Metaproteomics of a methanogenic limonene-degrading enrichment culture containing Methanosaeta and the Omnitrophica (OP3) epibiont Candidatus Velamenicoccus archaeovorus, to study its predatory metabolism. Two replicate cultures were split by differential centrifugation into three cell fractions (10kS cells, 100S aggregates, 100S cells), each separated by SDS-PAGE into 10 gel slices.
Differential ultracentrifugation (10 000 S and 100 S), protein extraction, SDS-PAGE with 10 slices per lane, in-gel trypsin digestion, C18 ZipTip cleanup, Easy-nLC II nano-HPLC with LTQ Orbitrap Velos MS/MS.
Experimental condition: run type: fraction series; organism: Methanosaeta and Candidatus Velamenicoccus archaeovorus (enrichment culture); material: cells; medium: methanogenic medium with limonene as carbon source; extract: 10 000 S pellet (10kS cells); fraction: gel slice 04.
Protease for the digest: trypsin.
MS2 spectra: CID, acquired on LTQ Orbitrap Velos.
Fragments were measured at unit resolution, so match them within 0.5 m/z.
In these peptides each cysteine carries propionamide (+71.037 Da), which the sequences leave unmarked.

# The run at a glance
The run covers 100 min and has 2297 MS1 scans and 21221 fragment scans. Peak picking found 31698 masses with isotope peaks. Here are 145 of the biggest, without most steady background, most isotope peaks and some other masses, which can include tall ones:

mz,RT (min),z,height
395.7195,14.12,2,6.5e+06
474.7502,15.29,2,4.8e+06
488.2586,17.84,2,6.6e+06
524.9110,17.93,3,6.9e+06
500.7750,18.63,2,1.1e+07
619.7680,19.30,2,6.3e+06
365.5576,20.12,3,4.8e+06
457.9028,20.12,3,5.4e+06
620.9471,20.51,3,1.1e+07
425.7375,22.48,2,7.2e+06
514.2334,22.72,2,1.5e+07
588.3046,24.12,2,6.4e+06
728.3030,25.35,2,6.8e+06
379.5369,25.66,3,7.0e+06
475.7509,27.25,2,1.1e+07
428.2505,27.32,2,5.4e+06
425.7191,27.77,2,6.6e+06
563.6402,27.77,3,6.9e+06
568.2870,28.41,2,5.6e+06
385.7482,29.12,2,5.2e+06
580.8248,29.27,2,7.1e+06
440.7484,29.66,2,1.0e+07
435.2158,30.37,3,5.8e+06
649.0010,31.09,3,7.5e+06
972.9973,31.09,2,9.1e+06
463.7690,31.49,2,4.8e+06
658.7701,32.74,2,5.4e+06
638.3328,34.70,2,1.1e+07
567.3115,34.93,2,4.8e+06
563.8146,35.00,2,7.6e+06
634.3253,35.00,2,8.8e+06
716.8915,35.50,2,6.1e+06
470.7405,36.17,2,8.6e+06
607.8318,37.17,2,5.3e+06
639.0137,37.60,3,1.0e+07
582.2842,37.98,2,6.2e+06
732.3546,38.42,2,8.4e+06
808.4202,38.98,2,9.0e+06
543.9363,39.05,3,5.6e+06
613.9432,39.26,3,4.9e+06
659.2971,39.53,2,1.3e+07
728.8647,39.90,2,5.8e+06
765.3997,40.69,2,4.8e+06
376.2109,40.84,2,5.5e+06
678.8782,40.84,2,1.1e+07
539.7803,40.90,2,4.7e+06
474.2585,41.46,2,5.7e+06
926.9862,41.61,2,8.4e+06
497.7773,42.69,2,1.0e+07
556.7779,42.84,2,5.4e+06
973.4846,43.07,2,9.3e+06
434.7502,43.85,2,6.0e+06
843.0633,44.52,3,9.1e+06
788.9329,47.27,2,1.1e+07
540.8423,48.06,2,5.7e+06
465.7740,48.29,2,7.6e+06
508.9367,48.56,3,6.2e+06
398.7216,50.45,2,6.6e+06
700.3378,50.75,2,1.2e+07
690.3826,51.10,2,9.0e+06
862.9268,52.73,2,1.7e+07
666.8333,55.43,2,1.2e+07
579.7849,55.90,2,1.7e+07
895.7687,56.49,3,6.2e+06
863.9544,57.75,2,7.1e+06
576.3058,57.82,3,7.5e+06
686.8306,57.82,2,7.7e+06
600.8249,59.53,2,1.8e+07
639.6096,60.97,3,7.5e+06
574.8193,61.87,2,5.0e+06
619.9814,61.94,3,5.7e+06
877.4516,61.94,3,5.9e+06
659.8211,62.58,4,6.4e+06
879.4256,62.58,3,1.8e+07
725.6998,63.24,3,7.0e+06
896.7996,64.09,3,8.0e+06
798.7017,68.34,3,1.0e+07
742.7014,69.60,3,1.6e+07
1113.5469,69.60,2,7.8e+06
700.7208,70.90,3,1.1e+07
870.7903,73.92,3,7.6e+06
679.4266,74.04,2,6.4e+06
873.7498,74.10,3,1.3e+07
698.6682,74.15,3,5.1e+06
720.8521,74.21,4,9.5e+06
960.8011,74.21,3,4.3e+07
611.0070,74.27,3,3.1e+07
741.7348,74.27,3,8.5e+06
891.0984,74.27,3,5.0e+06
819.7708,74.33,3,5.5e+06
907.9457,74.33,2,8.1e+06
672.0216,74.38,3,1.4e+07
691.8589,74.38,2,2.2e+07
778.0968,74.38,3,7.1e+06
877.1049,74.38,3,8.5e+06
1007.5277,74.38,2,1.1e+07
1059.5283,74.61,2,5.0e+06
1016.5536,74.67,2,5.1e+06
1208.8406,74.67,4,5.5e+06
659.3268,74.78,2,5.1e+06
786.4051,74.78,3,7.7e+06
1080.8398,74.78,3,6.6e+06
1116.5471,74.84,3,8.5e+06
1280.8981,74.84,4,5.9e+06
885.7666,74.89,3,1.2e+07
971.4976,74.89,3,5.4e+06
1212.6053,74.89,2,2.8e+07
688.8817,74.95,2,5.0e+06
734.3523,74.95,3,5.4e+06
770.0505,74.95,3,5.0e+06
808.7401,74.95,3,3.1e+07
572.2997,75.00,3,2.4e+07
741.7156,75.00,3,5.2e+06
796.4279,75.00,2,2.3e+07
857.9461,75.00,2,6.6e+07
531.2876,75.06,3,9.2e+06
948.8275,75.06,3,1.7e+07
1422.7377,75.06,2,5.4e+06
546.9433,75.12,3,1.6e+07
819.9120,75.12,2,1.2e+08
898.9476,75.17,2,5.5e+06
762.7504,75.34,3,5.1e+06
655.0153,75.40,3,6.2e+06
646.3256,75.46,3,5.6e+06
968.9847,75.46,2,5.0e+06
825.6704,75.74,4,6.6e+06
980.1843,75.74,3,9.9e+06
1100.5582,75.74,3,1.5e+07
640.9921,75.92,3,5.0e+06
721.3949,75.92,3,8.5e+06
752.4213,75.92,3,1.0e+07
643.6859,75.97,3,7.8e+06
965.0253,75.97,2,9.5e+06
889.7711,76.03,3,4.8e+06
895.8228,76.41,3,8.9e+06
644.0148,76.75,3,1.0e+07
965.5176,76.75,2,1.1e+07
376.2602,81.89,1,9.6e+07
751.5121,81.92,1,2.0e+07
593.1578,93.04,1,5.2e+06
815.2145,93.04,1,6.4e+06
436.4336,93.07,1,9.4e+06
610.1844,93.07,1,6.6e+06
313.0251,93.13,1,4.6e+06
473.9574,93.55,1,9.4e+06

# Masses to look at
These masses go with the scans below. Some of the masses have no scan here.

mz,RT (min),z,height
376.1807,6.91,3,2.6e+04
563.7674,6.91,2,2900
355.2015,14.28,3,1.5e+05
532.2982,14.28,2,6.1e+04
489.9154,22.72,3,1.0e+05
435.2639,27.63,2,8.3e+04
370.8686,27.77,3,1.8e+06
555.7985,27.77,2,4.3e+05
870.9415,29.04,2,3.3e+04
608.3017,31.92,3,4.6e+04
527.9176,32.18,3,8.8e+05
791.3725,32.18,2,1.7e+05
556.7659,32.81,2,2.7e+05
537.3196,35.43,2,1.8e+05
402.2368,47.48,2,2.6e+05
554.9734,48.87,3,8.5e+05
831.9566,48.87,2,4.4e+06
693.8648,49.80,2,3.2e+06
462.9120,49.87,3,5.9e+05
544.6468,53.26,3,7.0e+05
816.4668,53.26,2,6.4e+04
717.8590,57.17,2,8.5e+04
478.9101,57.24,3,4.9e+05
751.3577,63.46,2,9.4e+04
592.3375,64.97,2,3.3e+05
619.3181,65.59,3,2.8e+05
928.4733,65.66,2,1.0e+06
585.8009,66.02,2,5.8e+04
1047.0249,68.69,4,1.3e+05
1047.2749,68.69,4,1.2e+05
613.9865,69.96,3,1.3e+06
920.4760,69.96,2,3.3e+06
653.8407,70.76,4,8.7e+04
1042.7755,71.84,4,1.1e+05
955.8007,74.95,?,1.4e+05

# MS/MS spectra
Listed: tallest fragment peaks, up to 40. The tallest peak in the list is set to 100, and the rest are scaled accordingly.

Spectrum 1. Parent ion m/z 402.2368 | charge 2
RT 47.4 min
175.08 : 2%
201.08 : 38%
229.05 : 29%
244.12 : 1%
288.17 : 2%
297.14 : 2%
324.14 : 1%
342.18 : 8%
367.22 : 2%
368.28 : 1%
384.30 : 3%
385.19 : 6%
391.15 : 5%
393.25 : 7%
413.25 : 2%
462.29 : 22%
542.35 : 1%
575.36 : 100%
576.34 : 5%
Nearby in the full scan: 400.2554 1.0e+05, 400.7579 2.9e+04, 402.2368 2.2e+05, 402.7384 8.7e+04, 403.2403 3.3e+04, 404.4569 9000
Ions assigned: 201.08 -> a2, 229.05 -> b2, 244.12 -> y2, 288.17 -> y5^2+, 324.14 -> b3-18, 342.18 -> b3, 385.19 -> a4, 391.15 -> y3, 393.25 -> p-18^2+, 413.25 -> b4, 462.29 -> y4, 575.36 -> y5, 576.34 -> y5 isotope
Peptide call: DIIAFPK
Probability correct: 99%

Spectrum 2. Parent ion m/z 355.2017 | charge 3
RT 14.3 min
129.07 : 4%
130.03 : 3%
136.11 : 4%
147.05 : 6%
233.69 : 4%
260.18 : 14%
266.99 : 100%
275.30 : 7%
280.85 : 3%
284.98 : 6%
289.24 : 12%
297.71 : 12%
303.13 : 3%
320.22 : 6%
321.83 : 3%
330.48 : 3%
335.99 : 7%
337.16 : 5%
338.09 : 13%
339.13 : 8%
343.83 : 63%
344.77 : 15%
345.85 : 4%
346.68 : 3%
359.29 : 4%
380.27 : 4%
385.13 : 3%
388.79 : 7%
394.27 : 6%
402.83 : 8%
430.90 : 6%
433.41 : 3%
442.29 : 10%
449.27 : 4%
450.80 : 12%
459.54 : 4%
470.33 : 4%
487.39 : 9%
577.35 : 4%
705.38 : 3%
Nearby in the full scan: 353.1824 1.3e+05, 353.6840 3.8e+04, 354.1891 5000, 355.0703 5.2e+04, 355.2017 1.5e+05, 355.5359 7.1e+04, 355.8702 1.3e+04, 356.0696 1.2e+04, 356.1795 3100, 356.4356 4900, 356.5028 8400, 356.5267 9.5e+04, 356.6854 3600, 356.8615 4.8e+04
Ions assigned: 147.05 -> y1, 260.18 -> y2, 289.24 -> b4^2+, 303.13 -> b2-17, 320.22 -> b2, 359.29 -> y3, 402.83 -> b6^2+, 449.27 -> b3, 470.33 -> y4-17, 487.39 -> y4, 577.35 -> b4, 705.38 -> b5
Peptide call: YREQQVLK
Probability correct: 99%

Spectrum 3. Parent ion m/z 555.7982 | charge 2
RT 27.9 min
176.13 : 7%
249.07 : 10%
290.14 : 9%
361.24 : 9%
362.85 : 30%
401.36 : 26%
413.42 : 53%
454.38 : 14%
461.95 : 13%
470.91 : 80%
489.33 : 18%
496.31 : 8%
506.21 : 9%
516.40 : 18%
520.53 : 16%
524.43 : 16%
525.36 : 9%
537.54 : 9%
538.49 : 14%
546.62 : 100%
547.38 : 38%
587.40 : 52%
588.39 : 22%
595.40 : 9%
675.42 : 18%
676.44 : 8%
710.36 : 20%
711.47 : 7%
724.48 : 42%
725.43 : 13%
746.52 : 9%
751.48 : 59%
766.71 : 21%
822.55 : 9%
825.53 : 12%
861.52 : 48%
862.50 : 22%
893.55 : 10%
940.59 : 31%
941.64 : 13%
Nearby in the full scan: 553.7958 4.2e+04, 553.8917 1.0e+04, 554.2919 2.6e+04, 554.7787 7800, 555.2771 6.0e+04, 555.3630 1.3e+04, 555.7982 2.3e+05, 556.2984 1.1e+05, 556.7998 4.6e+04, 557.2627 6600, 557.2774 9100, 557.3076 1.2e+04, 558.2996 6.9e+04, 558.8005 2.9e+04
Ions assigned: 362.85 -> y6^2+, 401.36 -> y3, 413.42 -> y7^2+, 461.95 -> y8-18^2+, 470.91 -> y8^2+, 496.31 -> a5, 506.21 -> b5-18, 516.40 -> y4, 520.53 -> y9^2+, 524.43 -> b5, 546.62 -> p-18^2+, 587.40 -> y5, 588.39 -> y5 isotope, 595.40 -> b6, 710.36 -> b7, 711.47 -> b7 isotope, 724.48 -> y6, 725.43 -> y6 isotope, 825.53 -> y7, 940.59 -> y8, 941.64 -> y8 isotope
Peptide call: AVDTHADLLR
Probability correct: 99%

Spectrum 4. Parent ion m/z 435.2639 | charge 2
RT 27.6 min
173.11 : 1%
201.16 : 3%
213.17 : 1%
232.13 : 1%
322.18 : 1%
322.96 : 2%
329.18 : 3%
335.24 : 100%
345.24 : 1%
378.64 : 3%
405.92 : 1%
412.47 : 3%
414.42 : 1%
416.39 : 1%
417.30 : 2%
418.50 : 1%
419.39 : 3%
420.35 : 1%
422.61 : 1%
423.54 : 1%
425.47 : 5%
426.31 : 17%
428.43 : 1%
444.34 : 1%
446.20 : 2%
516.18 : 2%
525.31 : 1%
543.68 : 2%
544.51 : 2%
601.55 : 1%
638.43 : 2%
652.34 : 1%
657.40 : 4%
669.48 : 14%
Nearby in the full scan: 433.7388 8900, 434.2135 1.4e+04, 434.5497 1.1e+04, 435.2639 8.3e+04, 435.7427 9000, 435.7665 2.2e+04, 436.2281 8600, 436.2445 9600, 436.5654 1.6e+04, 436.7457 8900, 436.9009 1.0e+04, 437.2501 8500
Ions assigned: 201.16 -> b2, 335.24 -> y6^2+, 378.64 -> y7^2+, 669.48 -> y6
Peptide call: LSPQVLGR
Probability correct: 99%

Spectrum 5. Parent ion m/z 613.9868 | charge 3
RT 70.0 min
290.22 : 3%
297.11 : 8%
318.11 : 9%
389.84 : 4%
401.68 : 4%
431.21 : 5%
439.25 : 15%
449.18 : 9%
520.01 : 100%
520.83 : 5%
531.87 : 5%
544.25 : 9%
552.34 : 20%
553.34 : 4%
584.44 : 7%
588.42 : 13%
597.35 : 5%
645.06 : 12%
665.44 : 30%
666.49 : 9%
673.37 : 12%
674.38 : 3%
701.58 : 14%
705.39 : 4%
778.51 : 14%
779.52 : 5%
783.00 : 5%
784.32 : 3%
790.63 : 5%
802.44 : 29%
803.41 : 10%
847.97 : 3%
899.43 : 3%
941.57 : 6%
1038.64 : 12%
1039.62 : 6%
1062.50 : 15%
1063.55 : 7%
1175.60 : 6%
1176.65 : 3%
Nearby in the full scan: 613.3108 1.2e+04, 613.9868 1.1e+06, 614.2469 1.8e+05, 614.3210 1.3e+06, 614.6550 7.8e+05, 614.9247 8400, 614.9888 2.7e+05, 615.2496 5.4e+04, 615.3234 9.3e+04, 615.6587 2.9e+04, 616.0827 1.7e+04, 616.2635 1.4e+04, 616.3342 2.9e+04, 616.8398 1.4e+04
Ions assigned: 389.84 -> y6^2+, 401.68 -> b7^2+, 431.21 -> b4, 439.25 -> y3, 520.01 -> y8^2+, 531.87 -> b9^2+, 544.25 -> b5, 552.34 -> y4, 553.34 -> y4 isotope, 584.44 -> y9^2+, 588.42 -> b10^2+, 645.06 -> b11^2+, 665.44 -> y5, 666.49 -> y5 isotope, 673.37 -> b6, 674.38 -> b6 isotope, 701.58 -> b12^2+, 705.39 -> y11^2+, 778.51 -> y6, 779.52 -> y6 isotope, 783.00 -> b13^2+, 784.32 -> b7-18, 790.63 -> y13^2+, 802.44 -> b7, 803.41 -> b7 isotope, 899.43 -> b8, 941.57 -> y7, 1038.64 -> y8, 1039.62 -> y8 isotope, 1062.50 -> b9, 1063.55 -> b9 isotope, 1175.60 -> b10, 1176.65 -> b10 isotope
Peptide call: MEAVIEEPYILIYEK
Probability correct: 99%

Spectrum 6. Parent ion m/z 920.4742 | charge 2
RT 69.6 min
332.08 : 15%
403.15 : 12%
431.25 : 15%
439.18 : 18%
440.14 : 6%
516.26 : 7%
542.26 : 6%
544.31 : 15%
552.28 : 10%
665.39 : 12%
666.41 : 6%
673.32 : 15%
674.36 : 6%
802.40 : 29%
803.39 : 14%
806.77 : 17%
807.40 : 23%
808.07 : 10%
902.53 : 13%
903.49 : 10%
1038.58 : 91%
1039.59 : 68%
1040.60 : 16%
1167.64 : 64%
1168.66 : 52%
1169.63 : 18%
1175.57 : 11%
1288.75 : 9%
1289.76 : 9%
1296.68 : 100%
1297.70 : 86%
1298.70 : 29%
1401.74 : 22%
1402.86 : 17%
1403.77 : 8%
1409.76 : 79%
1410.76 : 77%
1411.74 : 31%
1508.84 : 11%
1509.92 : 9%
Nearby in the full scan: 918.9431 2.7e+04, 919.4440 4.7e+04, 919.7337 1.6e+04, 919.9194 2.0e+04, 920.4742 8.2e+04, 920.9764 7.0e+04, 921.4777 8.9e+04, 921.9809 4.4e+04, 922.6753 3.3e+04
The same neutral mass as scan 5, at another charge and at about the same time. Recurring here: scan 5's b5, b6, b7, b10, y3, y4, y5 and y8.
Ions assigned: 332.08 -> b3, 403.15 -> a4, 431.25 -> b4, 439.18 -> y3, 440.14 -> y3 isotope, 516.26 -> a5, 544.31 -> b5, 552.28 -> y4, 665.39 -> y5, 666.41 -> y5 isotope, 673.32 -> b6, 674.36 -> b6 isotope, 802.40 -> b7, 803.39 -> b7 isotope, 1038.58 -> y8, 1039.59 -> y8 isotope, 1167.64 -> y9, 1168.66 -> y9 isotope, 1175.57 -> b10, 1288.75 -> b11, 1289.76 -> b11 isotope, 1296.68 -> y10, 1297.70 -> y10 isotope, 1401.74 -> b12, 1402.86 -> b12 isotope, 1409.76 -> y11, 1410.76 -> y11 isotope, 1508.84 -> y12, 1509.92 -> y12 isotope
Peptide call: MEAVIEEPYILIYEK
Probability correct: 99%

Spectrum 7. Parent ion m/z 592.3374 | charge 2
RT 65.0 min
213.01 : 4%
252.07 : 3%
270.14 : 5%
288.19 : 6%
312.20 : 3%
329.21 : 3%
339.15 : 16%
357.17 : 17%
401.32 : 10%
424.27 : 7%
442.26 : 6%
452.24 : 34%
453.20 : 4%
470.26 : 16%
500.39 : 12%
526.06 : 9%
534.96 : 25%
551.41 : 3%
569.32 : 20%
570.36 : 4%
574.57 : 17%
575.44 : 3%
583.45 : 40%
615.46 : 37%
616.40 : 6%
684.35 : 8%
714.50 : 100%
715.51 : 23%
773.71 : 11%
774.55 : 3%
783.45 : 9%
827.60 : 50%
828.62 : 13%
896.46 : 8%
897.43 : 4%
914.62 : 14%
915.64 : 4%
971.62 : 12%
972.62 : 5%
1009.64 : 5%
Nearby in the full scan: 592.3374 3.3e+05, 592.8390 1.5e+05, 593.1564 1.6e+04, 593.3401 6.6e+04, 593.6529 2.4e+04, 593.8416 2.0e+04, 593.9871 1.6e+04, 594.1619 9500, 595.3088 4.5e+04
Ions assigned: 213.01 -> b2, 252.07 -> b3-18, 270.14 -> b3, 288.19 -> y2, 329.21 -> a4, 339.15 -> b4-18, 357.17 -> b4, 401.32 -> y3, 442.26 -> a5, 452.24 -> b5-18, 453.20 -> b5-18 isotope, 470.26 -> b5, 500.39 -> y4, 526.06 -> y10-18^2+, 534.96 -> y10^2+, 551.41 -> b6-18, 569.32 -> b6, 570.36 -> b6 isotope, 583.45 -> p-18^2+, 615.46 -> y5, 616.40 -> y5 isotope, 684.35 -> b7, 714.50 -> y6, 715.51 -> y6 isotope, 783.45 -> b8, 827.60 -> y7, 828.62 -> y7 isotope, 896.46 -> b9, 897.43 -> b9 isotope, 914.62 -> y8, 915.64 -> y8 isotope, 971.62 -> y9, 972.62 -> y9 isotope, 1009.64 -> b10
Peptide call: DPGSIVDVIIR
Probability correct: 99%

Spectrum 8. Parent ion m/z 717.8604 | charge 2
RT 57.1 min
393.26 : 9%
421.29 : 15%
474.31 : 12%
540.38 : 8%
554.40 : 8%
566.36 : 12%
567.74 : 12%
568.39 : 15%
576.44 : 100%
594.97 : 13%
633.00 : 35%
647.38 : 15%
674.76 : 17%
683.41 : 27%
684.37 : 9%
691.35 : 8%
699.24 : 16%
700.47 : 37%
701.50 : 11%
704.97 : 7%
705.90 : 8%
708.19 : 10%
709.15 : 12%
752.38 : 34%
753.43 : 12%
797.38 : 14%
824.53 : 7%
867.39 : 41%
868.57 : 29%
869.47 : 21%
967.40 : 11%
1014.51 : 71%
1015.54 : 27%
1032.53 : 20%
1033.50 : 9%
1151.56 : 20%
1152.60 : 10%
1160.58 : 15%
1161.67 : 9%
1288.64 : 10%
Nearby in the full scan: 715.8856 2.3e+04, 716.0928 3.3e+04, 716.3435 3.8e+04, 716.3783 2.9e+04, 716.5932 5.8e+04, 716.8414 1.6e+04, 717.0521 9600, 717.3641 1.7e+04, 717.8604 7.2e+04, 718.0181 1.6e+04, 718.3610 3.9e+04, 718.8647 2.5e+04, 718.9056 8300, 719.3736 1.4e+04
Ions assigned: 393.26 -> a4, 421.29 -> b4, 540.38 -> a5, 566.36 -> y4, 568.39 -> b5, 576.44 -> y8^2+, 633.00 -> y9^2+, 683.41 -> b6, 684.37 -> b6 isotope, 709.15 -> p-18^2+, 752.38 -> y5, 753.43 -> y5 isotope, 867.39 -> y6, 868.57 -> y6 isotope, 869.47 -> b7, 1014.51 -> y7, 1015.54 -> y7 isotope, 1032.53 -> b8, 1033.50 -> b8 isotope, 1151.56 -> y8, 1152.60 -> y8 isotope, 1160.58 -> b9, 1161.67 -> b9 isotope, 1288.64 -> b10
Peptide call: GLLHFDWYQQK
Probability correct: 99%

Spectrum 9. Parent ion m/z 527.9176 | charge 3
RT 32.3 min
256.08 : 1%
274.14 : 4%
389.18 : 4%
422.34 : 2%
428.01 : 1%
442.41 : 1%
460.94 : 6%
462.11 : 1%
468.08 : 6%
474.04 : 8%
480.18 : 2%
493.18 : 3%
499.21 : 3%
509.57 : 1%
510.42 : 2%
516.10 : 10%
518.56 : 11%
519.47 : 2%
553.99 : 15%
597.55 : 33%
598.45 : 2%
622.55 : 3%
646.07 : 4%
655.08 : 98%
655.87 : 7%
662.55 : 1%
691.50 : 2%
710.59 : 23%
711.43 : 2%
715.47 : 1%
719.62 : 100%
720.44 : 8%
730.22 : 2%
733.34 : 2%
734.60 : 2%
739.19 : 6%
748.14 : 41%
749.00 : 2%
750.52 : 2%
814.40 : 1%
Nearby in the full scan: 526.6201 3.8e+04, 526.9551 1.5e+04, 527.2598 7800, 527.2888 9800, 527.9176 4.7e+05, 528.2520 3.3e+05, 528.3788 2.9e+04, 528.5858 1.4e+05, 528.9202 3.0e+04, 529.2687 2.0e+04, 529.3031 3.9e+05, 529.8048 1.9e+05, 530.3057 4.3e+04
Ions assigned: 274.14 -> b3, 389.18 -> b4, 460.94 -> y8^2+, 474.04 -> y13-18^3+, 499.21 -> y14^3+, 516.10 -> b11^2+, 518.56 -> y9^2+, 553.99 -> y10^2+, 597.55 -> y11^2+, 622.55 -> y5, 655.08 -> y12^2+, 710.59 -> y13-18^2+, 719.62 -> y13^2+, 748.14 -> y14^2+, 750.52 -> y6
Peptide call: SGEDSADAVQAEFKK
Probability correct: 99%

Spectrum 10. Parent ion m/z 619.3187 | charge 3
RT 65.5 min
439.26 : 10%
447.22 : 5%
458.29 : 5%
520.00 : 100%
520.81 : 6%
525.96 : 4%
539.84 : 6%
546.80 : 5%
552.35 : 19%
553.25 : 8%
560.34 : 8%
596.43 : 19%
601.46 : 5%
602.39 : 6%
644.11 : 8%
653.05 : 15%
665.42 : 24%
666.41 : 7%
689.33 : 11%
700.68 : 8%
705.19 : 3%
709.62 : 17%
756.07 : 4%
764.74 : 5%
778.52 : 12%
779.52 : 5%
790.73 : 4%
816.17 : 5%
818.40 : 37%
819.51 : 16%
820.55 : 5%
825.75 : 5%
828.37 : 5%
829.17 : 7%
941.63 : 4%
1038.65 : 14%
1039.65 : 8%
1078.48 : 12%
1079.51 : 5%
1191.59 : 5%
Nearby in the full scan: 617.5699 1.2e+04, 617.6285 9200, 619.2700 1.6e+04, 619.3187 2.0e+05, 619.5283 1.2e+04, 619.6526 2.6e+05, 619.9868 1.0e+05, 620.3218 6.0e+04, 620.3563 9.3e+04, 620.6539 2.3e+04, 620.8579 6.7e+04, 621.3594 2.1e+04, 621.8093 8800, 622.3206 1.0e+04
Against scan 5, the neutral mass is about 16.00 Da heavier. Shared peaks include that scan's y3, y4, y5, y6, y7, y8 and y8^2+. Moved by the same mass: scan 5's b4 to 447.22, b5 to 560.34, b6 to 689.33, b7 to 818.40, b9 to 1078.48.
Ions assigned: 439.26 -> y3, 447.22 -> b4, 458.29 -> b8^2+, 520.00 -> y8^2+, 539.84 -> b9^2+, 552.35 -> y4, 553.25 -> y4 isotope, 560.34 -> b5, 596.43 -> b10^2+, 644.11 -> b11-18^2+, 653.05 -> b11^2+, 665.42 -> y5, 666.41 -> y5 isotope, 689.33 -> b6, 700.68 -> b12-18^2+, 709.62 -> b12^2+, 778.52 -> y6, 779.52 -> y6 isotope, 818.40 -> b7, 819.51 -> b7 isotope, 941.63 -> y7, 1038.65 -> y8, 1039.65 -> y8 isotope, 1078.48 -> b9, 1079.51 -> b9 isotope, 1191.59 -> b10
Peptide call: M(ox)EAVIEEPYILIYEK
Probability correct: 99%

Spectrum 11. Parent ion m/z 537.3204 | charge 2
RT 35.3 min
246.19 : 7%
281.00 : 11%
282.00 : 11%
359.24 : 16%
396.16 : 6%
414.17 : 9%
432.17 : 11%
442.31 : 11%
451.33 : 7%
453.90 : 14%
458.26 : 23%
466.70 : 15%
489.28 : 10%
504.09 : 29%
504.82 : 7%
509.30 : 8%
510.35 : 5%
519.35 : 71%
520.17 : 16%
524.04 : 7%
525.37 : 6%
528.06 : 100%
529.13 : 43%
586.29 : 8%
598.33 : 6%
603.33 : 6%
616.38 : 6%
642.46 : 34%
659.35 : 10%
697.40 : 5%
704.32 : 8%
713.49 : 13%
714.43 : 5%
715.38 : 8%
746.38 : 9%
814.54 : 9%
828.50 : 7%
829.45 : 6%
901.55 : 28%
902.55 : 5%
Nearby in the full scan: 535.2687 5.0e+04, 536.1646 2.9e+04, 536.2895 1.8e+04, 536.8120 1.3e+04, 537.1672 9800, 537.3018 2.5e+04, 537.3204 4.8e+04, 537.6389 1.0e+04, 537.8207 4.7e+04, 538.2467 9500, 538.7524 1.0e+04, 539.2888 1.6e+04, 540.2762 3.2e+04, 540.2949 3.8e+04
Ions assigned: 246.19 -> y2, 359.24 -> y3, 414.17 -> b5-18, 432.17 -> b5, 442.31 -> y9-18^2+, 451.33 -> y9^2+, 458.26 -> y4, 528.06 -> p-18^2+, 598.33 -> b7-18, 616.38 -> b7, 642.46 -> y6, 697.40 -> b8-18, 713.49 -> y7, 714.43 -> y7 isotope, 715.38 -> b8, 814.54 -> y8, 828.50 -> b9, 901.55 -> y9, 902.55 -> y9 isotope
Peptide call: TASTALAVIAR
Probability correct: 99%

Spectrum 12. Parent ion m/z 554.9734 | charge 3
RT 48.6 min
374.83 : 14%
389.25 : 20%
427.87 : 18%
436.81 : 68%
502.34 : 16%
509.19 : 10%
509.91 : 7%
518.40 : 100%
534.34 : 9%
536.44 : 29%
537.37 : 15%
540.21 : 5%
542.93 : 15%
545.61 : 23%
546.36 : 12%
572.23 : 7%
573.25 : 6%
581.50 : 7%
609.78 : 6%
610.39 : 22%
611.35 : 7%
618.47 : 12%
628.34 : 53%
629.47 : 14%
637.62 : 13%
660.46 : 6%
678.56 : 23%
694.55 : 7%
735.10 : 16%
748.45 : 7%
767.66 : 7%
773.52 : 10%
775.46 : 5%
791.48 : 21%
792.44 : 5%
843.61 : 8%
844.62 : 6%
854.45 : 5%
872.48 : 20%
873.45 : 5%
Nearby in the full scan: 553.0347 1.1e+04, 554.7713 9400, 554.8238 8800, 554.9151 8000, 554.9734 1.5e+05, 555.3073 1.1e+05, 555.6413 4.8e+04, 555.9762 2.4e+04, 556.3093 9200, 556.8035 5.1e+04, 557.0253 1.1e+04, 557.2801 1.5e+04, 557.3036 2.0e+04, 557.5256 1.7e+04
Ions assigned: 389.25 -> y3, 427.87 -> y8-18^2+, 436.81 -> y8^2+, 502.34 -> y4, 518.40 -> y9^2+, 581.50 -> b11^2+, 610.39 -> b6-18, 618.47 -> y11^2+, 628.34 -> b6, 629.47 -> b6 isotope, 660.46 -> y6, 694.55 -> b13^2+, 791.48 -> b7, 792.44 -> b7 isotope, 854.45 -> y8-18, 872.48 -> y8, 873.45 -> y8 isotope
Peptide call: ISQVTVYPDSALITR
Probability correct: 99%

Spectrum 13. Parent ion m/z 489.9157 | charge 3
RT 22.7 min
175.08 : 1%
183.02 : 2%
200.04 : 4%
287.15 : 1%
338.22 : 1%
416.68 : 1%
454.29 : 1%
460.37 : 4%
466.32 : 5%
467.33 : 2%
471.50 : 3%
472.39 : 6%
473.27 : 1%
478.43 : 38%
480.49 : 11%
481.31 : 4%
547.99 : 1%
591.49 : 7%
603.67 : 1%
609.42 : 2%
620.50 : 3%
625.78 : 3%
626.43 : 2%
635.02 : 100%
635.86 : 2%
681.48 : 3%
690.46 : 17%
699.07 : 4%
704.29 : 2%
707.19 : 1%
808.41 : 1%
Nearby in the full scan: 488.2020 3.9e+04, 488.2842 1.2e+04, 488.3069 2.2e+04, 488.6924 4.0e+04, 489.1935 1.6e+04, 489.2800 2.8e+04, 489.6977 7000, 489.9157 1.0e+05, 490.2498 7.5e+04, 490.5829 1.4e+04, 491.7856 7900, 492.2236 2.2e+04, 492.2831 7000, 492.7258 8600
Ions assigned: 183.02 -> b2-17, 200.04 -> b2, 591.49 -> y10^2+, 625.78 -> y11-18^2+, 635.02 -> y11^2+, 699.07 -> y12^2+, 704.29 -> y6
Peptide call: AQSSYVKDAEIEK
Probability correct: 99%

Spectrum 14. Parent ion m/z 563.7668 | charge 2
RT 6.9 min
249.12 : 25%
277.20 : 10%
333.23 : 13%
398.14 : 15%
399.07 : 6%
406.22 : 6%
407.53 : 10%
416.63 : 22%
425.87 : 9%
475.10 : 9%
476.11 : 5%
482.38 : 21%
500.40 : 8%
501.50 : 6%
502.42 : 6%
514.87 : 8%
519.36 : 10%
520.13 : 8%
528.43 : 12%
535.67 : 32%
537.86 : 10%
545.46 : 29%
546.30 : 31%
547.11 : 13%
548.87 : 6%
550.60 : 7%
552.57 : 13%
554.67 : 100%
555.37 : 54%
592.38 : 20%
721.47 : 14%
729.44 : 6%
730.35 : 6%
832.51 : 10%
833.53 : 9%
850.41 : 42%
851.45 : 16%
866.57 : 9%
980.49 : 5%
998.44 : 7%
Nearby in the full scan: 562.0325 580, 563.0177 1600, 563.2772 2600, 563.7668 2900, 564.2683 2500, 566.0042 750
Ions assigned: 249.12 -> a2, 277.20 -> b2, 406.22 -> b3, 425.87 -> y8^2+, 482.38 -> y9^2+, 554.67 -> p-18^2+, 592.38 -> y6 or b5, 721.47 -> y7, 729.44 -> b6, 832.51 -> y8-18, 850.41 -> y8, 851.45 -> y8 isotope, 866.57 -> b7, 980.49 -> b9
Peptide call: YIEEGHHGGK
Probability correct: 99%

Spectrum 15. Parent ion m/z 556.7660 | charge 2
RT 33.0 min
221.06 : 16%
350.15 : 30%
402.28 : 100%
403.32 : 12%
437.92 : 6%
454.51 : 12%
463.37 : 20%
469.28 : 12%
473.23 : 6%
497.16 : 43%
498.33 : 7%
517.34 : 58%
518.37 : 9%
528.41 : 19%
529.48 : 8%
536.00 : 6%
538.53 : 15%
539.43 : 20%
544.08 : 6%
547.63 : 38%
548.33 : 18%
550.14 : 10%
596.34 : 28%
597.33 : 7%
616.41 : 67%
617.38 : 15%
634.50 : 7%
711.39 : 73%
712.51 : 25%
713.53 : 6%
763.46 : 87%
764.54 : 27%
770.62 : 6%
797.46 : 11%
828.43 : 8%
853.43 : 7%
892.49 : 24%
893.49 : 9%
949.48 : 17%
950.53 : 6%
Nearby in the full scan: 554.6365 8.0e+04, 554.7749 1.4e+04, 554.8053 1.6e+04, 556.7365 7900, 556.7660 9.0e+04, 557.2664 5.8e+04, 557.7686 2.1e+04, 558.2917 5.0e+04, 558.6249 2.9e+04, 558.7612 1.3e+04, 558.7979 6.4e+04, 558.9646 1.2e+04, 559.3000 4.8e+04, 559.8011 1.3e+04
Ions assigned: 221.06 -> b2, 350.15 -> b3, 402.28 -> y4, 403.32 -> y4 isotope, 437.92 -> y8-18^2+, 469.28 -> a4, 497.16 -> b4, 498.33 -> b4 isotope, 517.34 -> y5, 518.37 -> y5 isotope, 547.63 -> p-18^2+, 596.34 -> b5, 597.33 -> b5 isotope, 616.41 -> y6, 617.38 -> y6 isotope, 711.39 -> b6, 712.51 -> b6 isotope, 763.46 -> y7, 764.54 -> y7 isotope, 892.49 -> y8, 893.49 -> y8 isotope, 949.48 -> y9, 950.53 -> y9 isotope
Peptide call: YGEFVDPGTK
Probability correct: 99%

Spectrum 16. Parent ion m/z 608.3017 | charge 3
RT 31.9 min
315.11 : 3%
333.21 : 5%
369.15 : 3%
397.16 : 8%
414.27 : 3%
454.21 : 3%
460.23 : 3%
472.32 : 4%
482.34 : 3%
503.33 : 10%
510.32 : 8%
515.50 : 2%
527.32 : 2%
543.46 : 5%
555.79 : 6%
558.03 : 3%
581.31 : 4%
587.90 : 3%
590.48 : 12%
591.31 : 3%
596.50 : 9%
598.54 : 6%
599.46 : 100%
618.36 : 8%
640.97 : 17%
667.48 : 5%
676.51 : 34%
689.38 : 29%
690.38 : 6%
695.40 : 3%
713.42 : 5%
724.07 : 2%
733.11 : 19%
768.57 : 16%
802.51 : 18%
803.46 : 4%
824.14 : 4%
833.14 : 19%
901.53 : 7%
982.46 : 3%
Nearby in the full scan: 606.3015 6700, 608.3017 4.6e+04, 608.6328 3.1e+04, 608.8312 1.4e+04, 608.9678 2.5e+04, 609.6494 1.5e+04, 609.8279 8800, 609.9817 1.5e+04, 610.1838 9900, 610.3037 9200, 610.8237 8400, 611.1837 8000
Ions assigned: 472.32 -> b5, 543.46 -> b6, 558.03 -> b12^2+, 596.50 -> y12-18^2+ or b7-18, 640.97 -> y13^2+, 676.51 -> y14^2+, 695.40 -> b8-18, 713.42 -> b8, 733.11 -> y15^2+, 768.57 -> y16^2+, 833.14 -> y17^2+, 982.46 -> y10
Peptide call: ASEALAAVKGDTDMSGATK
Probability correct: 99%

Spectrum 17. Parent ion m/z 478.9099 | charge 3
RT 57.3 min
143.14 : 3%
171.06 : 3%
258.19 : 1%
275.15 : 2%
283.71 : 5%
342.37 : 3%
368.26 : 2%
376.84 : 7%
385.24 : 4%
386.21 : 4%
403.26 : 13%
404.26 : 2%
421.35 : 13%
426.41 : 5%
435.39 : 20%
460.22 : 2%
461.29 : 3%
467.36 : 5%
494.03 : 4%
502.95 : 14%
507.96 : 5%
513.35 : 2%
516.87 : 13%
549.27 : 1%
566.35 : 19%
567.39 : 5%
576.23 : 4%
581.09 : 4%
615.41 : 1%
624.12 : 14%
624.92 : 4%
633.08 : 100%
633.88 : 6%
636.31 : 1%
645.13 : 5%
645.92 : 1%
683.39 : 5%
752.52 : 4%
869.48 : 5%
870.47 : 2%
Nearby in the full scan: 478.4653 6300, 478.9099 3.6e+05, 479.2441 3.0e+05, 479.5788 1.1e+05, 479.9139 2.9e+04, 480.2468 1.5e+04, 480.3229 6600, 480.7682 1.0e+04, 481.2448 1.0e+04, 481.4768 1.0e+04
Same neutral mass as scan 8, at another charge and at about the same time. Shared peaks include scan 8's b4, b6, b7, y4, y5, y8^2+ and y9^2+.
Ions assigned: 143.14 -> a2, 171.06 -> b2, 283.71 -> y4^2+, 342.37 -> b6^2+, 376.84 -> y5^2+, 385.24 -> y3-18, 403.26 -> y3, 404.26 -> y3 isotope, 421.35 -> b4, 435.39 -> b7^2+, 516.87 -> b8^2+, 566.35 -> y4, 576.23 -> y8^2+, 581.09 -> b9^2+, 624.12 -> y9-18^2+, 633.08 -> y9^2+, 645.13 -> b10^2+, 683.39 -> b6, 752.52 -> y5, 869.48 -> b7, 870.47 -> b7 isotope
Peptide call: GLLHFDWYQQK
Probability correct: 99%

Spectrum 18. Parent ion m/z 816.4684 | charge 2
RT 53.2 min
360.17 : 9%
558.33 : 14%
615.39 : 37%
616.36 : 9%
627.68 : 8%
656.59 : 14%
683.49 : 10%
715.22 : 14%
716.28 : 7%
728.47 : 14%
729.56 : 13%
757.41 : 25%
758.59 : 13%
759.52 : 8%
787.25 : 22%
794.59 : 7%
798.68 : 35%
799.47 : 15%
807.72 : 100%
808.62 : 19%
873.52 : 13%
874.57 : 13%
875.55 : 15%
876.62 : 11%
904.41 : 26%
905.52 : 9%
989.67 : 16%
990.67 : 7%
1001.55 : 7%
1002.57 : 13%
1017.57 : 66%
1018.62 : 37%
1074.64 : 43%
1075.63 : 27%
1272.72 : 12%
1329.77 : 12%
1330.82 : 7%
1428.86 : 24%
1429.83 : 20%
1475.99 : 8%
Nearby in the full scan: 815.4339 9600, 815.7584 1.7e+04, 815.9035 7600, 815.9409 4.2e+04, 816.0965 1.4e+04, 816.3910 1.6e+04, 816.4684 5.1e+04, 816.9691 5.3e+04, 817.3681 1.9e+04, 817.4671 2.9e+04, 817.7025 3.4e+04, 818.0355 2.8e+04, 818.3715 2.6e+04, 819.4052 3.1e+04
Ions assigned: 360.17 -> y4, 558.33 -> y6, 615.39 -> y7, 616.36 -> y7 isotope, 715.22 -> b14^2+, 728.47 -> y8, 757.41 -> b7, 758.59 -> b7 isotope, 807.72 -> p-18^2+, 875.55 -> y9, 876.62 -> y9 isotope, 904.41 -> b8, 905.52 -> b8 isotope, 989.67 -> a9, 1017.57 -> b9, 1018.62 -> b9 isotope, 1074.64 -> b10, 1075.63 -> b10 isotope, 1272.72 -> b12, 1329.77 -> b13, 1330.82 -> b13 isotope, 1428.86 -> b14, 1429.83 -> b14 isotope, 1475.99 -> y15
Peptide call: RPIGSFVFLGPTGVGK
Probability correct: 99%

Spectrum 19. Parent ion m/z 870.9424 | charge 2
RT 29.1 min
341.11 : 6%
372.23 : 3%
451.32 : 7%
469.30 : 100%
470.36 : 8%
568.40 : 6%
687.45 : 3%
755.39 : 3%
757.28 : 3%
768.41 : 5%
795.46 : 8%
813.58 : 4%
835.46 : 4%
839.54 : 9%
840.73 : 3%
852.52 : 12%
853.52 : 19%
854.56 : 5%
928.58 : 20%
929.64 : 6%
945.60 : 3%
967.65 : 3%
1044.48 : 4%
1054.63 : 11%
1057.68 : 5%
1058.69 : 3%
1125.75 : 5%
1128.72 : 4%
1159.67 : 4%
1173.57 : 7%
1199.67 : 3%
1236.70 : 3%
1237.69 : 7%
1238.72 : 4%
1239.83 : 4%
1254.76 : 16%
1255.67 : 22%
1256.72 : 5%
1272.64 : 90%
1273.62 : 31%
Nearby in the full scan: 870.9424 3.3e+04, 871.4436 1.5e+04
Ions assigned: 372.23 -> y3, 451.32 -> y4-18, 469.30 -> y4, 470.36 -> y4 isotope, 568.40 -> y5, 687.45 -> b7, 768.41 -> y7, 839.54 -> y8, 840.73 -> y8 isotope, 945.60 -> a10, 967.65 -> y9, 1054.63 -> y10, 1125.75 -> y11, 1173.57 -> b12, 1239.83 -> y12, 1254.76 -> b13-18, 1255.67 -> b13-17, 1256.72 -> b13-17 isotope, 1272.64 -> b13, 1273.62 -> b13 isotope
Peptide call: IDVSSNASQAEAVPPQK
Probability correct: 99%

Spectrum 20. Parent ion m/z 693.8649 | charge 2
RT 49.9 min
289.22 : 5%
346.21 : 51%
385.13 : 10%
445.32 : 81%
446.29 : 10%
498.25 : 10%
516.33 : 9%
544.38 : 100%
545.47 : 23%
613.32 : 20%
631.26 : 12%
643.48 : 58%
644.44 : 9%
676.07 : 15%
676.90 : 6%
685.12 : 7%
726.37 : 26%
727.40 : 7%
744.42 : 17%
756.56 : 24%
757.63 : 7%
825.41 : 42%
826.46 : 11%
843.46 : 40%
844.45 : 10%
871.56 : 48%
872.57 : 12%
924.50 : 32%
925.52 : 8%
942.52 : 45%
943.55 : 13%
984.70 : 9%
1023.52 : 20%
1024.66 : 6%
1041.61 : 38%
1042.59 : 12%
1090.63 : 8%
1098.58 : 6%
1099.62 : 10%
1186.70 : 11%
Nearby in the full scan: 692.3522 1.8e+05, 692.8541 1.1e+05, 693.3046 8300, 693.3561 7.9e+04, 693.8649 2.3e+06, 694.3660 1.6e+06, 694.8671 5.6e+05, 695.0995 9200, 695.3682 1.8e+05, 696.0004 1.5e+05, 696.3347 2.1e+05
Ions assigned: 289.22 -> y2, 346.21 -> y3, 385.13 -> b4-18, 445.32 -> y4, 446.29 -> y4 isotope, 498.25 -> b5-18, 516.33 -> b5, 544.38 -> y5, 545.47 -> y5 isotope, 613.32 -> b6-18, 631.26 -> b6, 643.48 -> y6, 644.44 -> y6 isotope, 685.12 -> p-18^2+, 726.37 -> b7-18, 744.42 -> b7, 756.56 -> y7, 757.63 -> y7 isotope, 825.41 -> b8-18, 826.46 -> b8-18 isotope, 843.46 -> b8, 844.45 -> b8 isotope, 871.56 -> y8, 872.57 -> y8 isotope, 924.50 -> b9-18, 942.52 -> b9, 943.55 -> b9 isotope, 984.70 -> y9, 1023.52 -> b10-18, 1024.66 -> b10-18 isotope, 1041.61 -> b10, 1042.59 -> b10 isotope, 1098.58 -> b11, 1099.62 -> y10, 1186.70 -> y11
Peptide call: EASDLDLVVVGNR
Probability correct: 99%

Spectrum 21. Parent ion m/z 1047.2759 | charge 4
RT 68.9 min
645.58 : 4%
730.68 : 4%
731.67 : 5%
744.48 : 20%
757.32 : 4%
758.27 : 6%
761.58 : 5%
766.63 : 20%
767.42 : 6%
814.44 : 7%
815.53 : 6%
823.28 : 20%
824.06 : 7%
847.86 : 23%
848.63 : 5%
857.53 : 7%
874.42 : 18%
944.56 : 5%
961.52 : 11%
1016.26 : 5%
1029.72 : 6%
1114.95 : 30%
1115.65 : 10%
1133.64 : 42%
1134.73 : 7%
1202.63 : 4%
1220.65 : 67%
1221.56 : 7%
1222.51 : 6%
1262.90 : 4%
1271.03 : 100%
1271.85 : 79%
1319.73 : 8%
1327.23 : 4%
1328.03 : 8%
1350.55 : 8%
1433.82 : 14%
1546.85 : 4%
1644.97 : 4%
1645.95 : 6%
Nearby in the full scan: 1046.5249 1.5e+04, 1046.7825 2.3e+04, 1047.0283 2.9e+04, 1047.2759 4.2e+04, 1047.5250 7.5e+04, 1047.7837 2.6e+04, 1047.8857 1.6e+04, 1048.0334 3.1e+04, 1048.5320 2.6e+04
Ions assigned: 645.58 -> y11^2+, 766.63 -> b13^2+, 823.28 -> b14^2+ or y15^2+, 847.86 -> y24^3+, 1114.95 -> y21^2+, 1202.63 -> b10, 1271.03 -> y24^2+, 1644.97 -> b14, 1645.95 -> y15
Peptide call: AM(ox)FNDLRQPIEEALPSQPVEVTGLSGVPEAGDHFYVVR at M+2
Probability correct: 55%
Also possible: anything else (confidence 45%)

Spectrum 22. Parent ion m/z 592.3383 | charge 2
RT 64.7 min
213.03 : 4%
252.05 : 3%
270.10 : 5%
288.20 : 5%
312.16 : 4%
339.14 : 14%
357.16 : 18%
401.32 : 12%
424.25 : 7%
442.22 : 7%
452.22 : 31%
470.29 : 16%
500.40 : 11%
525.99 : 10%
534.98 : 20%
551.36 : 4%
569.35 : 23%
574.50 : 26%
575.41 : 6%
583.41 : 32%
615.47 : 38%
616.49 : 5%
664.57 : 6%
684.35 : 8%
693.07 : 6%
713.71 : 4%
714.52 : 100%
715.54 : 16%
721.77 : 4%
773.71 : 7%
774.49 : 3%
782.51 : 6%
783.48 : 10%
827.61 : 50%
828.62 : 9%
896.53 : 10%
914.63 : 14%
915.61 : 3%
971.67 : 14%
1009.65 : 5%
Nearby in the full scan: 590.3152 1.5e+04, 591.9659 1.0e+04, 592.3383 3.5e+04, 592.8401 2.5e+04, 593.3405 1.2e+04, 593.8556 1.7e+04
The same precursor as scan 7 and at about the same time. Recurring here: that scan's y3, y4, y5, y6, y7, y8, y9 and y10^2+.
Ions assigned: 213.03 -> b2, 252.05 -> b3-18, 270.10 -> b3, 288.20 -> y2, 339.14 -> b4-18, 357.16 -> b4, 401.32 -> y3, 442.22 -> a5, 452.22 -> b5-18, 470.29 -> b5, 500.40 -> y4, 525.99 -> y10-18^2+, 534.98 -> y10^2+, 551.36 -> b6-18, 569.35 -> b6, 583.41 -> p-18^2+, 615.47 -> y5, 616.49 -> y5 isotope, 684.35 -> b7, 714.52 -> y6, 715.54 -> y6 isotope, 783.48 -> b8, 827.61 -> y7, 828.62 -> y7 isotope, 896.53 -> b9, 914.63 -> y8, 915.61 -> y8 isotope, 971.67 -> y9, 1009.65 -> b10
Peptide call: DPGSIVDVIIR
Probability correct: 99%

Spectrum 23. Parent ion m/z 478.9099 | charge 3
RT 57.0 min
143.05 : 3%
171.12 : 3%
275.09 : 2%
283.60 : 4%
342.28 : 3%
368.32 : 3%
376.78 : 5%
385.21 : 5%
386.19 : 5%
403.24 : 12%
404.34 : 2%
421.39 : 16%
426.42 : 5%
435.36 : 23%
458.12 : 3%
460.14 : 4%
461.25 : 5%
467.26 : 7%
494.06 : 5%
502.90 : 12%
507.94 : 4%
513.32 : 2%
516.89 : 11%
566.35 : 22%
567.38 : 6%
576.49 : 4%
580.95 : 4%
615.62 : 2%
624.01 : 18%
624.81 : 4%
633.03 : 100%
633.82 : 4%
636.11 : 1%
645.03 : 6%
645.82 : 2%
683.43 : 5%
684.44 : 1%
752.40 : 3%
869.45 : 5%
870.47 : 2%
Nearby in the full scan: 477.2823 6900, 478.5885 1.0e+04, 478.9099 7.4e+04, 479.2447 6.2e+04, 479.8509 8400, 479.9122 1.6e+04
The same precursor as scan 17 and at about the same time. Shared peaks include that scan's b9^2+, b10^2+, y3, y4, y5, y5^2+, y8^2+ and y9^2+.
Ions assigned: 171.12 -> b2, 342.28 -> b6^2+, 376.78 -> y5^2+, 403.24 -> y3, 404.34 -> y3 isotope, 421.39 -> b4, 435.36 -> b7^2+, 516.89 -> b8^2+, 566.35 -> y4, 576.49 -> y8^2+, 580.95 -> b9^2+, 624.01 -> y9-18^2+, 633.03 -> y9^2+, 645.03 -> b10^2+, 683.43 -> b6, 684.44 -> b6 isotope, 752.40 -> y5, 869.45 -> b7, 870.47 -> b7 isotope
Peptide call: GLLHFDWYQQK
Probability correct: 99%

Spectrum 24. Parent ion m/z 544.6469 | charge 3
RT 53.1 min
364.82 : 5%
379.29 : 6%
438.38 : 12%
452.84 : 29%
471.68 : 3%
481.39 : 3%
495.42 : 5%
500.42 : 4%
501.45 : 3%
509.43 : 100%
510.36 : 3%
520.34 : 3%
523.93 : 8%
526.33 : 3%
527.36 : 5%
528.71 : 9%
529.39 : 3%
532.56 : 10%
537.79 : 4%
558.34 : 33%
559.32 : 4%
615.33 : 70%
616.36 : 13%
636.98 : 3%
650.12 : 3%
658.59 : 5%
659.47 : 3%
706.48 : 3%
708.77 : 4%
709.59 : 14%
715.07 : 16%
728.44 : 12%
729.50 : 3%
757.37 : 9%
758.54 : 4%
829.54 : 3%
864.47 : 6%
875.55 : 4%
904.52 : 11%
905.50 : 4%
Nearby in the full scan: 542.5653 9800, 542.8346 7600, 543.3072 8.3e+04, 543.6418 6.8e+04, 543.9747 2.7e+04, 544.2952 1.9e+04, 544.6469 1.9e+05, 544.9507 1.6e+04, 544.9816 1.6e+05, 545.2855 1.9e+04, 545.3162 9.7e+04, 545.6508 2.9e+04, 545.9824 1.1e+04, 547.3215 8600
The same neutral mass as scan 18, in a different charge state and at about the same time. Recurring here: that scan's b7, b8, b14^2+, y6, y7, y8 and y9.
Ions assigned: 364.82 -> y8^2+, 379.29 -> b7^2+, 438.38 -> y9^2+, 452.84 -> b8^2+, 509.43 -> b9^2+, 537.79 -> b10^2+, 558.34 -> y6, 559.32 -> y6 isotope, 615.33 -> y7, 616.36 -> y7 isotope, 636.98 -> b12^2+, 715.07 -> b14^2+, 728.44 -> y8, 729.50 -> y8 isotope, 757.37 -> b7, 758.54 -> b7 isotope, 875.55 -> y9, 904.52 -> b8, 905.50 -> b8 isotope
Peptide call: RPIGSFVFLGPTGVGK
Probability correct: 90%

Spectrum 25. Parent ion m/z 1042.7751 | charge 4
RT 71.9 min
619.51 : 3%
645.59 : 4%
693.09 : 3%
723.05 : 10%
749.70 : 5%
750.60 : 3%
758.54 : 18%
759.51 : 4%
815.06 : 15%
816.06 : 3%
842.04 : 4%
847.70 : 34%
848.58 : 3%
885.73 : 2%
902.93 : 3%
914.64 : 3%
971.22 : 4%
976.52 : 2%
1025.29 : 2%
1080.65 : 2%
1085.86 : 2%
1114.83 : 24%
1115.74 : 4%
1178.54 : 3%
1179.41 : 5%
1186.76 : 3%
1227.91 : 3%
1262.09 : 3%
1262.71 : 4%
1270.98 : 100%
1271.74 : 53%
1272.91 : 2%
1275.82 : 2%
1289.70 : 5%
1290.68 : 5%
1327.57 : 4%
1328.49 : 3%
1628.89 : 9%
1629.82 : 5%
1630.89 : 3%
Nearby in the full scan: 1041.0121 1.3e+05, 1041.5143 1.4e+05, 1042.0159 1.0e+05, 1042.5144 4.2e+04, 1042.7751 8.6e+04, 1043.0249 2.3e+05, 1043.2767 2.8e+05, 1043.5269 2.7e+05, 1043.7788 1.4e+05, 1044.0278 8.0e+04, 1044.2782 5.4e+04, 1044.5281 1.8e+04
Ions assigned: 723.05 -> b12^2+, 758.54 -> b13^2+, 815.06 -> b14^2+, 847.70 -> y24^3+, 971.22 -> b17^2+, 976.52 -> b8, 1114.83 -> y21^2+, 1178.54 -> y22^2+, 1186.76 -> b10, 1270.98 -> y24^2+, 1289.70 -> y11, 1628.89 -> b14, 1629.82 -> b14 isotope
Peptide call: AMFNDLRQPIEEALPSQPVEVTGLSGVPEAGDHFYVVR
Probability correct: 90%

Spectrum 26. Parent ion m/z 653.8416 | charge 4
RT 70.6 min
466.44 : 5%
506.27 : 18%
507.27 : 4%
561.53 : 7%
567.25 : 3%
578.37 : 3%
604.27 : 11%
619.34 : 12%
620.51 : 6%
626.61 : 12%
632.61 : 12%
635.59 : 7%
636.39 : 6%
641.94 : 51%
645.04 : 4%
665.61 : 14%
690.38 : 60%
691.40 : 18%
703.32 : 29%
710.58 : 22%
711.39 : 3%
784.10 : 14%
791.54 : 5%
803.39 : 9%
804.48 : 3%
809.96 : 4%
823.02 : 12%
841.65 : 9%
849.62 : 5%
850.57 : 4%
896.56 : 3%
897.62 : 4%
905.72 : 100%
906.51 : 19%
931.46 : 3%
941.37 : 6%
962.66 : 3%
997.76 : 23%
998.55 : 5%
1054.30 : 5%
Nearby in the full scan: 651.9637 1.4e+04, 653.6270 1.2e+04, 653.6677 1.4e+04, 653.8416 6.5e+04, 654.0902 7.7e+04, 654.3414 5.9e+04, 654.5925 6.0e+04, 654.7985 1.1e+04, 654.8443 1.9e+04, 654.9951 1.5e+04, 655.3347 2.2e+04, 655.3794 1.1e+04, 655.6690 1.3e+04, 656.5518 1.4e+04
Ions assigned: 466.44 -> y8^2+, 506.27 -> y4, 507.27 -> y4 isotope, 604.27 -> b15^3+, 619.34 -> y5, 620.51 -> y5 isotope, 641.94 -> b16^3+, 690.38 -> y6, 691.40 -> y6 isotope, 703.32 -> b18^3+, 710.58 -> y12^2+ or b12^2+, 784.10 -> b13^2+, 803.39 -> y7, 804.48 -> y7 isotope, 823.02 -> b21^3+, 841.65 -> b14^2+, 905.72 -> b15^2+, 931.46 -> y8, 997.76 -> b17^2+
Peptide call: IYKNTN(deam)HYTGIIFDQIAIPDFK
Probability correct: 45%
Also possible: IYKN(deam)TNHYTGIIFDQIAIPDFK (confidence 35%); anything else (confidence 20%)
Too few site-determining ions to place the modification firmly.

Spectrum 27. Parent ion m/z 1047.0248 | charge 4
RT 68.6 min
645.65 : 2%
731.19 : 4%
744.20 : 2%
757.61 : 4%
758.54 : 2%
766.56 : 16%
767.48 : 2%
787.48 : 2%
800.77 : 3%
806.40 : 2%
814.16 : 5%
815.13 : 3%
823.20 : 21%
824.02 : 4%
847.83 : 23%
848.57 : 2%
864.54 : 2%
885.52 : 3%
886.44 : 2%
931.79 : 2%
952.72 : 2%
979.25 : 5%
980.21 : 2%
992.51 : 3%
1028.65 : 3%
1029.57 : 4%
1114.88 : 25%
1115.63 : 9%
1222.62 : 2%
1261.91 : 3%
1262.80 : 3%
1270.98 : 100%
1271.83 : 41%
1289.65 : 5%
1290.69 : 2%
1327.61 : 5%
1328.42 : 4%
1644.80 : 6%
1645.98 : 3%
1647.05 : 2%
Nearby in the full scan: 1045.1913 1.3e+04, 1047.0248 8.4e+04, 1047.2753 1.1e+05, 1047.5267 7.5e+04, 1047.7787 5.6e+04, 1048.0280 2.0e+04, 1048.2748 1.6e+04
Ions assigned: 766.56 -> b13^2+, 823.20 -> b14^2+, 847.83 -> y24^3+, 1114.88 -> y21^2+, 1270.98 -> y24^2+, 1289.65 -> y11, 1290.69 -> y11 isotope, 1644.80 -> b14
Peptide call: AM(ox)FNDLRQPIEEALPSQPVEVTGLSGVPEAGDHFYVVR at M+1
Probability correct: 40%
Also possible: anything else (confidence 60%)

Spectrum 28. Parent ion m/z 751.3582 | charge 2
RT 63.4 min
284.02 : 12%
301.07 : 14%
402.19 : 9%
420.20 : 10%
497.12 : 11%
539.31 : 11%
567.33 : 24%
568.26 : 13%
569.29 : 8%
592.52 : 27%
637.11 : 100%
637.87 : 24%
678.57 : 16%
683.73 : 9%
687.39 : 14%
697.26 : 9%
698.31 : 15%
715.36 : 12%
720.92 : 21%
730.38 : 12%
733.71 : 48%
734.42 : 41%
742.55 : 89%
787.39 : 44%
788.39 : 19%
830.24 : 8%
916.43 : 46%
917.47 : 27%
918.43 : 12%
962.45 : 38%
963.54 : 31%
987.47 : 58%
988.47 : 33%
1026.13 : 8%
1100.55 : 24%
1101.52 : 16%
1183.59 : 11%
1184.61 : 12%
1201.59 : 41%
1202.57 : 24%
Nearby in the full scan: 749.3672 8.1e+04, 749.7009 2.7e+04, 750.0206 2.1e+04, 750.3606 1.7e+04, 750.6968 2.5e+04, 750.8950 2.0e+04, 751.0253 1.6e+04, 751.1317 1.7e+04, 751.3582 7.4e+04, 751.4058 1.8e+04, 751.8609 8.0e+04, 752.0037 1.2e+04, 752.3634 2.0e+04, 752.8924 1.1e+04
Ions assigned: 284.02 -> b2-17, 301.07 -> b2, 402.19 -> b3, 420.20 -> y3, 497.12 -> b4-18, 567.33 -> y4, 687.39 -> a6, 697.26 -> b6-18, 698.31 -> b6-17, 715.36 -> b6, 730.38 -> y5, 742.55 -> p-18^2+, 787.39 -> y6, 788.39 -> y6 isotope, 916.43 -> y7, 987.47 -> y8, 988.47 -> y8 isotope, 1100.55 -> y9, 1101.52 -> y9 isotope, 1183.59 -> y10-18, 1184.61 -> y10-17, 1201.59 -> y10, 1202.57 -> y10 isotope
Peptide call: WNTLAEGYFWSK
Probability correct: 99%

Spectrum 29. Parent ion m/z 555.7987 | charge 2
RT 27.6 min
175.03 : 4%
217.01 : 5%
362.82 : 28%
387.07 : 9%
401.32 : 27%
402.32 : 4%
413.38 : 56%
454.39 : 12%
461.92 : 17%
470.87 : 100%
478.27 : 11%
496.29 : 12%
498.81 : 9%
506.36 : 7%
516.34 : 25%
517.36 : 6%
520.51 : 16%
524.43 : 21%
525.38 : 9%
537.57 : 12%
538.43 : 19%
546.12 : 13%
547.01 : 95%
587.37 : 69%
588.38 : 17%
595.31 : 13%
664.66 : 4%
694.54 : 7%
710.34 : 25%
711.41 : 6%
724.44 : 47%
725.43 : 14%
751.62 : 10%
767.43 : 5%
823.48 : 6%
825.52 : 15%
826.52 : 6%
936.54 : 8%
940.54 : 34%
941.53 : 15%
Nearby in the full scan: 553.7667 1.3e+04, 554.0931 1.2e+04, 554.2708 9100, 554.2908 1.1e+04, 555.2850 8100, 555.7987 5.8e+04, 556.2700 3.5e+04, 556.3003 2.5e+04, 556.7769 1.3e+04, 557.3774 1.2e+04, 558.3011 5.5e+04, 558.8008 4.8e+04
The same precursor as scan 3 and at about the same time. Shared peaks include that scan's y5, y6, y6^2+, y7, y7^2+, y8, y8^2+ and y9^2+.
Ions assigned: 175.03 -> y1, 362.82 -> y6^2+, 387.07 -> b4, 401.32 -> y3, 402.32 -> y3 isotope, 413.38 -> y7^2+, 461.92 -> y8-18^2+, 470.87 -> y8^2+, 496.29 -> a5, 506.36 -> b5-18, 516.34 -> y4, 517.36 -> y4 isotope, 520.51 -> y9^2+, 547.01 -> p-18^2+, 587.37 -> y5, 588.38 -> y5 isotope, 595.31 -> b6, 710.34 -> b7, 711.41 -> b7 isotope, 724.44 -> y6, 725.43 -> y6 isotope, 823.48 -> b8, 825.52 -> y7, 826.52 -> y7 isotope, 936.54 -> b9, 940.54 -> y8, 941.53 -> y8 isotope
Peptide call: AVDTHADLLR
Probability correct: 99%

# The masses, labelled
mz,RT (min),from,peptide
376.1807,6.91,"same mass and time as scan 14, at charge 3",YIEEGHHGGK
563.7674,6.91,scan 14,YIEEGHHGGK
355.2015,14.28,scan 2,YREQQVLK
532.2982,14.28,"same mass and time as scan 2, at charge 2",YREQQVLK
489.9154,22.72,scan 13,AQSSYVKDAEIEK
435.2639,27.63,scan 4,LSPQVLGR
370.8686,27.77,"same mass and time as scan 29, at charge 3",AVDTHADLLR
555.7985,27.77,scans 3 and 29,AVDTHADLLR
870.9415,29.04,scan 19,IDVSSNASQAEAVPPQK
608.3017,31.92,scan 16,ASEALAAVKGDTDMSGATK
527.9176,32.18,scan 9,SGEDSADAVQAEFKK
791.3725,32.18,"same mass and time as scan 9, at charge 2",SGEDSADAVQAEFKK
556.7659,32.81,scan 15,YGEFVDPGTK
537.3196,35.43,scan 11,TASTALAVIAR
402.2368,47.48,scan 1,DIIAFPK
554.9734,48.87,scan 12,ISQVTVYPDSALITR
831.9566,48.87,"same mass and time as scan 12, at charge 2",ISQVTVYPDSALITR
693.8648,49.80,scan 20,EASDLDLVVVGNR
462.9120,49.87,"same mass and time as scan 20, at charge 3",EASDLDLVVVGNR
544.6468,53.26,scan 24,RPIGSFVFLGPTGVGK
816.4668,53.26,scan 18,RPIGSFVFLGPTGVGK
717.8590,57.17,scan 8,GLLHFDWYQQK
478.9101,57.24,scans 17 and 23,GLLHFDWYQQK
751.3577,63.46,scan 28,WNTLAEGYFWSK
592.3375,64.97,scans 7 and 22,DPGSIVDVIIR
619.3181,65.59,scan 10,M(ox)EAVIEEPYILIYEK
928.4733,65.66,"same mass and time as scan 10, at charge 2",M(ox)EAVIEEPYILIYEK
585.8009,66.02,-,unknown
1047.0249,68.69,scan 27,AM(ox)FNDLRQPIEEALPSQPVEVTGLSGVPEAGDHFYVVR at M+1 (only a guess)
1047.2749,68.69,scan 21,AM(ox)FNDLRQPIEEALPSQPVEVTGLSGVPEAGDHFYVVR at M+2 (uncertain)
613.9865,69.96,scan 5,MEAVIEEPYILIYEK
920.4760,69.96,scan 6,MEAVIEEPYILIYEK
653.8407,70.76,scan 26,IYKNTN(deam)HYTGIIFDQIAIPDFK (only a guess)
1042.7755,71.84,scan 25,AMFNDLRQPIEEALPSQPVEVTGLSGVPEAGDHFYVVR
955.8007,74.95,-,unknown